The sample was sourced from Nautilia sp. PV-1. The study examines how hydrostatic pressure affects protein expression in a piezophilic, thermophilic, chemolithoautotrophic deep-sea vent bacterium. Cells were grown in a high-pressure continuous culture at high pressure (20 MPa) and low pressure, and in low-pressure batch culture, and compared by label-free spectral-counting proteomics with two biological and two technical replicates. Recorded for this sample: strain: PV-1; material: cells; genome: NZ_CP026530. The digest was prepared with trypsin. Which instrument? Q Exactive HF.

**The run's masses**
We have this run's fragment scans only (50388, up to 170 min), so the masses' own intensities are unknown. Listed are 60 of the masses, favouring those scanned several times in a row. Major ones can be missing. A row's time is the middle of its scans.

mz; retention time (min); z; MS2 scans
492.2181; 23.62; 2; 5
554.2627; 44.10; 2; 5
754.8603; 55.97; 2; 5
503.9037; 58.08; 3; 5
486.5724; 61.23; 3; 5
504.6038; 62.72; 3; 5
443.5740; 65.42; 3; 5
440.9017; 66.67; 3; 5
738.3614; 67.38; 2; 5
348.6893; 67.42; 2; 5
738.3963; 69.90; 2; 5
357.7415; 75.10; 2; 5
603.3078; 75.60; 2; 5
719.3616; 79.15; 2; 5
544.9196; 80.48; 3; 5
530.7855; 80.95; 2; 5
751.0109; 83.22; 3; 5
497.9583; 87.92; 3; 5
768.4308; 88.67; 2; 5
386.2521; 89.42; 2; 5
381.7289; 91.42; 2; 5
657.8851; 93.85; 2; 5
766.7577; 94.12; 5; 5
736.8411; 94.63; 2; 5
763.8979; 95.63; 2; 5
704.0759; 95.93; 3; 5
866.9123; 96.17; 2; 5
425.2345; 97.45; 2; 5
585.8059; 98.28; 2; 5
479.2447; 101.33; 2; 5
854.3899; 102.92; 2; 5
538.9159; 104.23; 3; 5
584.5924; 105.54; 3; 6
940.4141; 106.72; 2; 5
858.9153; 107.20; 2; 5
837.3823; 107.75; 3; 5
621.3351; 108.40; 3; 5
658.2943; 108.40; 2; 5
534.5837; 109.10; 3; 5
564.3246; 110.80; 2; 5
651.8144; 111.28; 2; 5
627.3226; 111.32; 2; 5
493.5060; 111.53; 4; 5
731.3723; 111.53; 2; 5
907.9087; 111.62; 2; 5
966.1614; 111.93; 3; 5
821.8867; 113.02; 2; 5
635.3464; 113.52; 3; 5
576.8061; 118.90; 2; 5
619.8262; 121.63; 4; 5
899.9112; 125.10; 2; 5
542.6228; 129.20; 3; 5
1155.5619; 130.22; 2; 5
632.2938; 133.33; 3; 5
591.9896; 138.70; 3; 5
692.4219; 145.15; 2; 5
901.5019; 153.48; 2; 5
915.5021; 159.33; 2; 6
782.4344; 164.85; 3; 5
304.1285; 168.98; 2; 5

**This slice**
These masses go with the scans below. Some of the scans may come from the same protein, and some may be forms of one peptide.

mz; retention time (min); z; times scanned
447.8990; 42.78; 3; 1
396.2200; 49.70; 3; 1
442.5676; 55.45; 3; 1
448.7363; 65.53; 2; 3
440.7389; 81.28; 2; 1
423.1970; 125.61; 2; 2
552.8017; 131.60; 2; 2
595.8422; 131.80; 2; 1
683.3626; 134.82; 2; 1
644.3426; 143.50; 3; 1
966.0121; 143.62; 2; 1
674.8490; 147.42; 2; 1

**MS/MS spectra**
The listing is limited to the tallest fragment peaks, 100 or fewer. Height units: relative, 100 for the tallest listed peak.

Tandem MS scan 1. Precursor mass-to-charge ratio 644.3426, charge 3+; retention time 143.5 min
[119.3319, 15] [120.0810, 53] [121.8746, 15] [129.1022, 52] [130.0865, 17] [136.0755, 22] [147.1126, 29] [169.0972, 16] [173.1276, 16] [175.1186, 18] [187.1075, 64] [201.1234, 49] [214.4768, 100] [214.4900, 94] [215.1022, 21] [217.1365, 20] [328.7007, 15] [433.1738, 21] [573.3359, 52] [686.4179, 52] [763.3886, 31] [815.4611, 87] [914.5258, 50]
Likeliest peptide: DVIGM[+15.9949]DIGSIVELNQLAK (0.90)
Protein: Flagellar motor switch protein FliN (NAMH_1345, B9L5V0, Nautilia profundicola)
Interpreted peaks:
ion	m/z
y1 +K	147.1126
y5	573.3359
y6 +L	686.4179
y7 +E	815.4611
y8 +V	914.5258
b2 +DV	215.1022
y1-H2O	129.1022
y1-NH3	130.0865
y2-NH3	201.1234
a2	187.1075
int IGM[+15.9949]D	433.1738

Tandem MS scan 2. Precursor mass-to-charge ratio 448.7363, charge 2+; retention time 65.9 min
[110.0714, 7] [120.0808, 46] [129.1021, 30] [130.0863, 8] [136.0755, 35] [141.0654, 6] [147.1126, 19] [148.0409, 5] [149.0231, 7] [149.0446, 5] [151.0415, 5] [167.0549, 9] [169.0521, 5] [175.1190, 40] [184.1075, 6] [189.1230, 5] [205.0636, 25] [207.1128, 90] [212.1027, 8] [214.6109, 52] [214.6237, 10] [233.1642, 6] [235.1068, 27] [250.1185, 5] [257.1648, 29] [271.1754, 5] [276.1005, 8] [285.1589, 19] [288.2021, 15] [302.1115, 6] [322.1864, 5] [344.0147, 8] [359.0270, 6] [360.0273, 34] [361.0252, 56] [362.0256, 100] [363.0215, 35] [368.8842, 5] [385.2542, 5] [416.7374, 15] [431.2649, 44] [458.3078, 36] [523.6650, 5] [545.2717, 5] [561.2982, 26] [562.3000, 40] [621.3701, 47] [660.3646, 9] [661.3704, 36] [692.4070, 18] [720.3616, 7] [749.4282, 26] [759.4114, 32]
Likeliest peptide: M[+15.9949]GAYGLIR (0.99)
Protein: NADH-quinone oxidoreductase chain m (NAMH_1415, B9L619, Nautilia profundicola)
Interpreted peaks:
ion	m/z
y1 +R	175.1190
y2 +I	288.2021
y4 +GL	458.3078
y5 +Y	621.3701
y6 +A	692.4070
y7 +G	749.4282
b2 +M[+15.9949]G	205.0636
b3 +A	276.1005
y2-NH3	271.1754
b2-CH4SO	141.0654
b3-CH4SO	212.1027
b6-CH4SO	545.2717
prec-CH4SO++	416.7374
immonium Y	136.0755

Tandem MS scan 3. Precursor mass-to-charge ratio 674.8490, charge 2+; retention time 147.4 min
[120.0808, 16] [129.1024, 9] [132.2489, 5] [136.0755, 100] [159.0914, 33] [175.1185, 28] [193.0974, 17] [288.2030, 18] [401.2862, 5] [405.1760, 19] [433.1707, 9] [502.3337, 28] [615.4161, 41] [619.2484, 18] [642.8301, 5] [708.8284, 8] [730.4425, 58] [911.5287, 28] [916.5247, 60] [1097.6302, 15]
Likeliest peptide: [-17.0265]-QTGYWDLTLIR (0.99)
Protein: NADH-quinone oxidoreductase chain m (NAMH_1415, B9L619, Nautilia profundicola)
Interpreted peaks:
ion	m/z
y1 +R	175.1185
y2 +I	288.2030
y3 +L	401.2862
y4 +T	502.3337
y5 +L	615.4161
y6 +D	730.4425
y7 +W	916.5247
b4	433.1707
b5 +W	619.2484
a4	405.1760
immonium Y	136.0755
immonium W	159.0914

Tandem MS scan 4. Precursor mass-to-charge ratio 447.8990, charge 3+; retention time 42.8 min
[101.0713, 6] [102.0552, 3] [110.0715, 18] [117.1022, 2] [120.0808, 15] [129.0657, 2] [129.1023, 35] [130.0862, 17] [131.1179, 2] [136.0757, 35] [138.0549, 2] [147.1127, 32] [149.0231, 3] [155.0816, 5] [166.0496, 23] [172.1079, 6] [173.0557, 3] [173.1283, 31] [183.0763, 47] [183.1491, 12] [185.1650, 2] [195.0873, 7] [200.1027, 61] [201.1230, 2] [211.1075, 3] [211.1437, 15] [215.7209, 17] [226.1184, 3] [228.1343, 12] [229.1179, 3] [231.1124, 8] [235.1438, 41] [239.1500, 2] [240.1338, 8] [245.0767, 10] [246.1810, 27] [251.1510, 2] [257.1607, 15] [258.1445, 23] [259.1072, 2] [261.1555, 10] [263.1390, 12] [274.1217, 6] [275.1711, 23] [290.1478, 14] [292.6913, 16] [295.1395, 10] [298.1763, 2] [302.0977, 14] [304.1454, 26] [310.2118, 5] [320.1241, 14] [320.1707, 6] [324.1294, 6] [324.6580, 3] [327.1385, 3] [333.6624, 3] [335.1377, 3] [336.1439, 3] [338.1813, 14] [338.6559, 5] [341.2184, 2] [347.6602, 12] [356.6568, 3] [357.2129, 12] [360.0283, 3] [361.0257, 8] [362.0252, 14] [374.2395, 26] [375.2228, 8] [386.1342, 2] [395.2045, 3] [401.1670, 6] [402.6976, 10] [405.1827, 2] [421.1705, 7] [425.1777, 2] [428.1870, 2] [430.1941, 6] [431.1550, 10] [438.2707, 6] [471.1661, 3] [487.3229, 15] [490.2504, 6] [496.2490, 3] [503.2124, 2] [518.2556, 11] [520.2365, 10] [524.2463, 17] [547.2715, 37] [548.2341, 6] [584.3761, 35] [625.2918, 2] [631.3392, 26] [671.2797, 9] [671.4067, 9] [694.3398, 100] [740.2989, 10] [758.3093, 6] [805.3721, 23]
Likeliest peptide: SIHGEM[+15.9949]SPIVQK (0.99)
Protein: NADH-quinone oxidoreductase chain m (NAMH_1415, B9L619, Nautilia profundicola)
Interpreted peaks:
ion	m/z
y1 +K	147.1127
y2 +Q	275.1711
y3 +V	374.2395
y4 +I	487.3229
y5 +P	584.3761
y5++	292.6913
y6 +S	671.4067
b2 +SI	201.1230
b3 +H	338.1813
b4 +G	395.2045
b5 +E	524.2463
b6 +M[+15.9949]	671.2797
b6++	336.1439
b7 +S	758.3093
b8++ +P	428.1870
y1-H2O	129.1023
y1-NH3	130.0862
y2-H2O	257.1607
y2-NH3	258.1445
y3-NH3	357.2129
b3-H2O	320.1707
b6-H2O++	327.1385
b7-H2O	740.2989
a2	173.1283
a5	496.2490
int SPI	298.1763
int PIV	310.2118
int HGE	324.1294
int IVQ	341.2184
int PIVQ	438.2707
int HGEM[+15.9949]	471.1661
immonium Q	101.0713
immonium E	102.0552
immonium H	110.0715

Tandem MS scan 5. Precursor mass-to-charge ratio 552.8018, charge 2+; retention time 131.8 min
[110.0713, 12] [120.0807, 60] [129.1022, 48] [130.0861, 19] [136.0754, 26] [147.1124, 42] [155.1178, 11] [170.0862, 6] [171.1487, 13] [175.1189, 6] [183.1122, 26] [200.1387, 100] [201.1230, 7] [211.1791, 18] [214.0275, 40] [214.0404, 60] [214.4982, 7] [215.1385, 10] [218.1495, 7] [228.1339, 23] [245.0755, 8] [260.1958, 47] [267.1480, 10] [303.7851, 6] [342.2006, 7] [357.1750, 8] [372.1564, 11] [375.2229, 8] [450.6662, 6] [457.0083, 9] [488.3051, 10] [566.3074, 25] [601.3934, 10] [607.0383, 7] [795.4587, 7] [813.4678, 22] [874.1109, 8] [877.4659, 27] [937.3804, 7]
Likeliest peptide: NLEM[+15.9949]LLDIK (0.99)
Protein: Flagellar motor switch protein FliN (NAMH_1345, B9L5V0, Nautilia profundicola)
Interpreted peaks:
ion	m/z
y1 +K	147.1124
y2 +I	260.1958
y3 +D	375.2229
y4 +L	488.3051
y5 +L	601.3934
y7 +EM[+15.9949]	877.4659
b2 +NL	228.1339
b3 +E	357.1750
y1-H2O	129.1022
y1-NH3	130.0861
y7-CH4SO	813.4678
a2	200.1387
int LLD	342.2006

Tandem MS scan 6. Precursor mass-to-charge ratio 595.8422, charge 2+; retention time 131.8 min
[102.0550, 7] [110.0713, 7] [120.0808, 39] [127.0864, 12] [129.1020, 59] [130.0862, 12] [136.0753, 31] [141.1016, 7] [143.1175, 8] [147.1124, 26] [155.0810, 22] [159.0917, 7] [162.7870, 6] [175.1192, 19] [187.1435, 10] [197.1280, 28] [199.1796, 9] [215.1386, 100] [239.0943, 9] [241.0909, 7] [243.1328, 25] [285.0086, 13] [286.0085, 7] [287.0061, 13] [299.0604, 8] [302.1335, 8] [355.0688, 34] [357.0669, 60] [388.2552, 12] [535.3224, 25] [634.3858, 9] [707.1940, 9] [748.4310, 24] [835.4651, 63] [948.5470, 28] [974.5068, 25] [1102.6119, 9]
Likeliest peptide: EIISNVFGALK (0.99)
Protein: Flagellar motor switch protein FliN (NAMH_1345, B9L5V0, Nautilia profundicola)
Interpreted peaks:
ion	m/z
y1 +K	147.1124
y4 +GAL	388.2552
y5 +F	535.3224
y6 +V	634.3858
y7 +N	748.4310
y8 +S	835.4651
y9 +I	948.5470
b2 +EI	243.1328
y1-H2O	129.1020
y1-NH3	130.0862
a1	102.0550
a2	215.1386
immonium F	120.0808

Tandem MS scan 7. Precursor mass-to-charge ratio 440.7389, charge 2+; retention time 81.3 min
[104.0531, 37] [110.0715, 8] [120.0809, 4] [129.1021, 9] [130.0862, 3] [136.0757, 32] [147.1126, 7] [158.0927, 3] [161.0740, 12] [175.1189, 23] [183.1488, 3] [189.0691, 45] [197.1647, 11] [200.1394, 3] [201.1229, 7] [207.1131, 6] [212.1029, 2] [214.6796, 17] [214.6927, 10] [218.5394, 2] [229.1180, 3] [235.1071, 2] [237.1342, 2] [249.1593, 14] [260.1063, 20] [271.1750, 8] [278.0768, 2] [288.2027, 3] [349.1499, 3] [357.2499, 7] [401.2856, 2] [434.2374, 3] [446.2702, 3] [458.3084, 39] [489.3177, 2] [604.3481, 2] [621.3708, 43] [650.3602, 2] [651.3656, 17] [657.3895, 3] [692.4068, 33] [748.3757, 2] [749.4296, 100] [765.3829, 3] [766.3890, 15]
Compared with scan 2, the neutral mass is about 15.99 Da lighter. Recurring here: that scan's y1, y2, y4, y5, y6 and y7. Shifted by that mass: that scan's b2 to 189.0691, b3 to 260.1063.
Likeliest peptide: MGAYGLIR (0.99)
Protein: NADH-quinone oxidoreductase chain m (NAMH_1415, B9L619, Nautilia profundicola)
Interpreted peaks:
ion	m/z
y1 +R	175.1189
y2 +I	288.2027
y3 +L	401.2856
y4 +G	458.3084
y5 +Y	621.3708
y6 +A	692.4068
y7 +G	749.4296
b2 +MG	189.0691
b3 +A	260.1063
y1-NH3	158.0927
y2-NH3	271.1750
y5-NH3	604.3481
a2	161.0740
int AY-CO	207.1131
int AY	235.1071
int GAYG	349.1499
immonium M	104.0531
immonium Y	136.0757

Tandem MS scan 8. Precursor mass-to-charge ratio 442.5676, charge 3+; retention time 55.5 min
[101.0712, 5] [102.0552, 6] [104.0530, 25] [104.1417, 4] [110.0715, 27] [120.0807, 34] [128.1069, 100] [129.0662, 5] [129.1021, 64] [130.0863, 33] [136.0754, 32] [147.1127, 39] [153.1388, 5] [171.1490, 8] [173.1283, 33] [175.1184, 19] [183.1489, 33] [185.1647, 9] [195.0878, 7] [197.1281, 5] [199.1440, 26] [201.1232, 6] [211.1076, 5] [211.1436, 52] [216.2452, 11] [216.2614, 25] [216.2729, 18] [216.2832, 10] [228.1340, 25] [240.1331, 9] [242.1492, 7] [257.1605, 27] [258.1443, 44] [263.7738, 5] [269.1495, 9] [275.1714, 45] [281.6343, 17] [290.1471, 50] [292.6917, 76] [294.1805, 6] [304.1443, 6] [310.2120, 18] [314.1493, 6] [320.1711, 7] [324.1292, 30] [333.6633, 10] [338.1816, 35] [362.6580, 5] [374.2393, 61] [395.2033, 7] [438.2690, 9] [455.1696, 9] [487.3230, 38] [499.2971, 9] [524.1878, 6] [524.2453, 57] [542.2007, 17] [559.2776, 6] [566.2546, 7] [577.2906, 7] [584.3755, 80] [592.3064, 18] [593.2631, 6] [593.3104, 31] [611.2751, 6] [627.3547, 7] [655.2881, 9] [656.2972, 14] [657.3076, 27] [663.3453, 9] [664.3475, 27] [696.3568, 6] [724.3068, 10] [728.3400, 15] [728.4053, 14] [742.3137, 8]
Against scan 4, the neutral mass is about 15.99 Da lighter. The peaks in common include scan 4's b4, b5, y1, y2, y3, y4, y5 and y5++. Shifted by that mass: that scan's b6 to 655.2881, b7 to 742.3137.
Likeliest peptide: SIHGEMSPIVQK (0.99)
Protein: NADH-quinone oxidoreductase chain m (NAMH_1415, B9L619, Nautilia profundicola)
Interpreted peaks:
ion	m/z
y1 +K	147.1127
y2 +Q	275.1714
y3 +V	374.2393
y4 +I	487.3230
y5 +P	584.3755
y5++	292.6917
b2 +SI	201.1232
b3 +H	338.1816
b4 +G	395.2033
b5 +E	524.2453
b6 +M	655.2881
b7 +S	742.3137
y1-H2O	129.1021
y1-NH3	130.0863
y2-H2O	257.1605
y2-NH3	258.1443
b3-H2O	320.1711
b7-H2O	724.3068
b7-H2O++	362.6580
a2	173.1283
prec++	663.3453
int PI-CO	183.1489
int HG	195.0878
int PI	211.1436
int VQ	228.1340
int PIV	310.2120
int HGE	324.1292
int PIVQ	438.2690
int HGEM	455.1696
immonium Q	101.0712
immonium E	102.0552
immonium M	104.0530
immonium H	110.0715

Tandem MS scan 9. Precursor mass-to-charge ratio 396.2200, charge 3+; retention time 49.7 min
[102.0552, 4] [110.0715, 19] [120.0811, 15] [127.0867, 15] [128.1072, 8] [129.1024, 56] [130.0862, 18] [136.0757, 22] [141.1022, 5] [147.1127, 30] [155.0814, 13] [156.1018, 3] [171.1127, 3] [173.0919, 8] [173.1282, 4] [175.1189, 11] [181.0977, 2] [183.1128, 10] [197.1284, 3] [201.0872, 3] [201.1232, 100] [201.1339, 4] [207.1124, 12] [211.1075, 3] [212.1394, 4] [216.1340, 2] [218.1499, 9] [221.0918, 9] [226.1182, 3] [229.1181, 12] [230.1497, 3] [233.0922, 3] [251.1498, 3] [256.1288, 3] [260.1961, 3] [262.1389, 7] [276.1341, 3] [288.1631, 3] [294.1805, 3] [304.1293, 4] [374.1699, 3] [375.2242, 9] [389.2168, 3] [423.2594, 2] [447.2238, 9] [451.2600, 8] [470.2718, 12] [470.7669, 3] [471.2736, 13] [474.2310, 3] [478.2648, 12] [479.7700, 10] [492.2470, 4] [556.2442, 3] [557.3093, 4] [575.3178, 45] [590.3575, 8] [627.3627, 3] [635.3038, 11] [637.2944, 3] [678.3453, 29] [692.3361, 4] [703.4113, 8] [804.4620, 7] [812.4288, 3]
Likeliest peptide: DLGPTKPPYAK (0.99)
Protein: Flagellar motor switch protein FliN (NAMH_1345, B9L5V0, Nautilia profundicola)
Interpreted peaks:
ion	m/z
y1 +K	147.1127
y2 +A	218.1499
y4 +PY	478.2648
y5 +P	575.3178
y5++	288.1631
y6 +K	703.4113
y7 +T	804.4620
y8++ +P	451.2600
y9++ +G	479.7700
b2 +DL	229.1181
y1-H2O	129.1024
y1-NH3	130.0862
y9-H2O++	470.7669
b2-H2O	211.1075
a2	201.1232
int GP-CO	127.0867
int GP	155.0814
int LG	171.1127
int TK-H2O	212.1394
int TK	230.1497
int GPT	256.1288
immonium Y	136.0757

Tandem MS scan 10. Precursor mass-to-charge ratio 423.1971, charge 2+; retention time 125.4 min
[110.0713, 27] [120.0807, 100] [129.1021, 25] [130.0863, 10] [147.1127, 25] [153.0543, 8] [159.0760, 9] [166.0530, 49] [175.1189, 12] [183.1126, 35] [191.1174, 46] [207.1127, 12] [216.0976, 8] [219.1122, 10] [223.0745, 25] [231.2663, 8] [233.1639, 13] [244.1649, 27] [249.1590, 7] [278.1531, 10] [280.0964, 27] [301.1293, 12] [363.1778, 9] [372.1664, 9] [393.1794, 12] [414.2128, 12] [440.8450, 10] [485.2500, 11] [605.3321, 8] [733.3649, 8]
Likeliest peptide: AFSFLGGM[+15.9949] (0.85)
Protein: NADH-quinone oxidoreductase chain m (NAMH_1415, B9L619, Nautilia profundicola)
Interpreted peaks:
ion	m/z
y1 +M[+15.9949]	166.0530
y2 +G	223.0745
y3 +G	280.0964
y4 +L	393.1794
b2 +AF	219.1122
y2-CH4SO	159.0760
y3-CH4SO	216.0976
a2	191.1174
a3	278.1531
immonium F	120.0807

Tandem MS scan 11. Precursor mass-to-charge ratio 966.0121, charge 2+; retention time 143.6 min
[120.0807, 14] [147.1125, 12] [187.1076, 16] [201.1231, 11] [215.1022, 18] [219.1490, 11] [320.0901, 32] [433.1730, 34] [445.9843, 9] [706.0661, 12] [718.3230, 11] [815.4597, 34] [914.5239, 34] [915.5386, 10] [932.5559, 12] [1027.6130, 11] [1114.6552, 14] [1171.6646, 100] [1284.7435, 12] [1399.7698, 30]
The same neutral mass as scan 1, at another charge and at about the same time. Recurring here: scan 1's b2, y1, y7 and y8.
Likeliest peptide: DVIGM[+15.9949]DIGSIVELNQLAK (0.99)
Protein: Flagellar motor switch protein FliN (NAMH_1345, B9L5V0, Nautilia profundicola)
Interpreted peaks:
ion	m/z
y1 +K	147.1125
y7	815.4597
y8 +V	914.5239
y9 +I	1027.6130
y11 +GS	1171.6646
y12 +I	1284.7435
y13 +D	1399.7698
b2 +DV	215.1022
y2-NH3	201.1231
a2	187.1076
int GM[+15.9949]D	320.0901
int IGM[+15.9949]D	433.1730

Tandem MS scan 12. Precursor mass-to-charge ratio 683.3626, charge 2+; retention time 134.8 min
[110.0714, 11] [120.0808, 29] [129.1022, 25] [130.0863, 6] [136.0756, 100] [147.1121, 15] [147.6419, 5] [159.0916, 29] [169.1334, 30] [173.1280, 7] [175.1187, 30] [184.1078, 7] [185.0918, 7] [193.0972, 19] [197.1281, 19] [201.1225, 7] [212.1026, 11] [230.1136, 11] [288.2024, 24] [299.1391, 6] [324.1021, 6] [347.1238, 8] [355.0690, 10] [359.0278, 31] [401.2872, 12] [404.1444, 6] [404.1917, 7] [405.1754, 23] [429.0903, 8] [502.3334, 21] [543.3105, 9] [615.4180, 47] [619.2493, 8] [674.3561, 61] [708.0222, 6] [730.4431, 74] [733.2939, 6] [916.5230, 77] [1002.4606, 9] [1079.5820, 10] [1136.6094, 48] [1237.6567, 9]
Relative to scan 3, the neutral mass is about 17.03 Da heavier. The peaks in common include scan 3's y1, y2, y3, y4, y5, y6 and y7.
Likeliest peptide: QTGYWDLTLIR (0.99)
Protein: NADH-quinone oxidoreductase chain m (NAMH_1415, B9L619, Nautilia profundicola)
Interpreted peaks:
ion	m/z
y1 +R	175.1187
y2 +I	288.2024
y3 +L	401.2872
y4 +T	502.3334
y5 +L	615.4180
y6 +D	730.4431
y7 +W	916.5230
y8 +Y	1079.5820
y9 +G	1136.6094
y10 +T	1237.6567
b2 +QT	230.1136
b2-H2O	212.1026
b5-NH3	619.2493
b6-H2O	733.2939
prec-H2O++	674.3561
immonium Y	136.0756
immonium W	159.0916

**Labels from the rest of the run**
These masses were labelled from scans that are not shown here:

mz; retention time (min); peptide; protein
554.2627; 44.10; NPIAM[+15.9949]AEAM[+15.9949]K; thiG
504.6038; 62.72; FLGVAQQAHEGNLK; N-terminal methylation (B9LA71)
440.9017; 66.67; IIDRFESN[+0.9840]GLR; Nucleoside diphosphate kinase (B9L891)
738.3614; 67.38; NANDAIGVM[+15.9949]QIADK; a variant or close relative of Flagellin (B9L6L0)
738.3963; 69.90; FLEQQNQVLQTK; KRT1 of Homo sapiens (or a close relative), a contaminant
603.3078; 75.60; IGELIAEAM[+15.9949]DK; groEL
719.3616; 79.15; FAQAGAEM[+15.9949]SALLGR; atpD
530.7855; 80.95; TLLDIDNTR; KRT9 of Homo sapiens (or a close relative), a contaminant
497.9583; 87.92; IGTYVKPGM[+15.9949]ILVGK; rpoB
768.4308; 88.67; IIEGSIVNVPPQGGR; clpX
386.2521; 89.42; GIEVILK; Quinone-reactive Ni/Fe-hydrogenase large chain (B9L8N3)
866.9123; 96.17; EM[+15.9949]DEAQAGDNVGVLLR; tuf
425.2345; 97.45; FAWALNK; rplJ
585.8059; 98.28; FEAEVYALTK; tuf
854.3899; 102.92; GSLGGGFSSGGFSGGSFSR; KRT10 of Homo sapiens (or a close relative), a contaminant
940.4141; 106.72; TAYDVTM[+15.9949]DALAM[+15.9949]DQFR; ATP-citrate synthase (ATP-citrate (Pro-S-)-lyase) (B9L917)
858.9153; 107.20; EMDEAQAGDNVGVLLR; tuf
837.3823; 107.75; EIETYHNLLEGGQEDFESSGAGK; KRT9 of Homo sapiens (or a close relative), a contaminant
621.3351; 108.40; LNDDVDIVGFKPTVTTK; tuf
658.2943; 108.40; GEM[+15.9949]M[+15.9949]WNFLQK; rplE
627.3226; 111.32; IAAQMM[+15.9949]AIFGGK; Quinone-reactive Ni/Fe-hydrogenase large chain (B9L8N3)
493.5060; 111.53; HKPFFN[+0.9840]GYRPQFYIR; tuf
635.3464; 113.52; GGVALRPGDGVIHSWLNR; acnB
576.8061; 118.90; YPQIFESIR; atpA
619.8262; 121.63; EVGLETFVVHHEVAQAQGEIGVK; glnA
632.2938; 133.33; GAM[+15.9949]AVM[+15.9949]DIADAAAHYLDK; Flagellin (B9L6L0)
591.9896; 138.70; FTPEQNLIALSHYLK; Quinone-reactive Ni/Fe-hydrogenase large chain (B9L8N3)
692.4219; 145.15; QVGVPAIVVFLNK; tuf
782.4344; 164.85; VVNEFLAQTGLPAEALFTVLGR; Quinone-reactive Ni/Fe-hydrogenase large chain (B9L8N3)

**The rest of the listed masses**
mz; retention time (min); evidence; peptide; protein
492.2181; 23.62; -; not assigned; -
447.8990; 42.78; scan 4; SIHGEM[+15.9949]SPIVQK; NADH-quinone oxidoreductase chain m (B9L619)
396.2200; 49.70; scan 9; DLGPTKPPYAK; Flagellar motor switch protein FliN (B9L5V0)
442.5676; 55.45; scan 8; SIHGEMSPIVQK; NADH-quinone oxidoreductase chain m (B9L619)
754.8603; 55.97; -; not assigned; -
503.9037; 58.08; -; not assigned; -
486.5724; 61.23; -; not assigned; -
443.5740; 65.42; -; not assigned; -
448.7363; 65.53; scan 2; M[+15.9949]GAYGLIR; NADH-quinone oxidoreductase chain m (B9L619)
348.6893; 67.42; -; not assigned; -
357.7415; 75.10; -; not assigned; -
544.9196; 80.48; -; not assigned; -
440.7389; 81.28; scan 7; MGAYGLIR; NADH-quinone oxidoreductase chain m (B9L619)
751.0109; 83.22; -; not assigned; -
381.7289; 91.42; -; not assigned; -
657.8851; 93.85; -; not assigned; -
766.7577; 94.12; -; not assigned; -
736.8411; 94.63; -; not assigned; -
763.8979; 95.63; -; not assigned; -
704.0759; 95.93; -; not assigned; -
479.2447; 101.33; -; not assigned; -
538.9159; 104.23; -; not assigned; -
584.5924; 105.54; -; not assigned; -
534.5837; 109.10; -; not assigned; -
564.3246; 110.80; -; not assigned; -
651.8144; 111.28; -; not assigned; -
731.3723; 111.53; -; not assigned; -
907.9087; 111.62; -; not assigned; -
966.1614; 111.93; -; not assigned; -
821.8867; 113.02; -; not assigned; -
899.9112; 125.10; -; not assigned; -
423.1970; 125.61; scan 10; AFSFLGGM[+15.9949]; NADH-quinone oxidoreductase chain m (B9L619)
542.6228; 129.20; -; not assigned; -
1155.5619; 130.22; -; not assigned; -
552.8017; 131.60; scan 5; NLEM[+15.9949]LLDIK; Flagellar motor switch protein FliN (B9L5V0)
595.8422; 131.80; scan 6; EIISNVFGALK; Flagellar motor switch protein FliN (B9L5V0)
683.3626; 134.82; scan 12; QTGYWDLTLIR; NADH-quinone oxidoreductase chain m (B9L619)
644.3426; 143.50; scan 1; DVIGM[+15.9949]DIGSIVELNQLAK; Flagellar motor switch protein FliN (B9L5V0)
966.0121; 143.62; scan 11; DVIGM[+15.9949]DIGSIVELNQLAK; Flagellar motor switch protein FliN (B9L5V0)
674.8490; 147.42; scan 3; [-17.0265]-QTGYWDLTLIR; NADH-quinone oxidoreductase chain m (B9L619)
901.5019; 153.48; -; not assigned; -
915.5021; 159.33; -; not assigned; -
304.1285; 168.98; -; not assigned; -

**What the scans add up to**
- Scans 1, 5, 6, 9 and 11: 4 peptides of Flagellar motor switch protein FliN (NAMH_1345, B9L5V0, Nautilia profundicola). These scans cover residues 34-44, 92-102, 186-194 and 210-227 of its 270 residues.
- Scans 2, 3, 4, 7, 8, 10 and 12: 4 peptides of NADH-quinone oxidoreductase chain m (NAMH_1415, B9L619, Nautilia profundicola). These scans cover residues 180-190, 243-250, 420-431 and 468-475 of its 475 residues.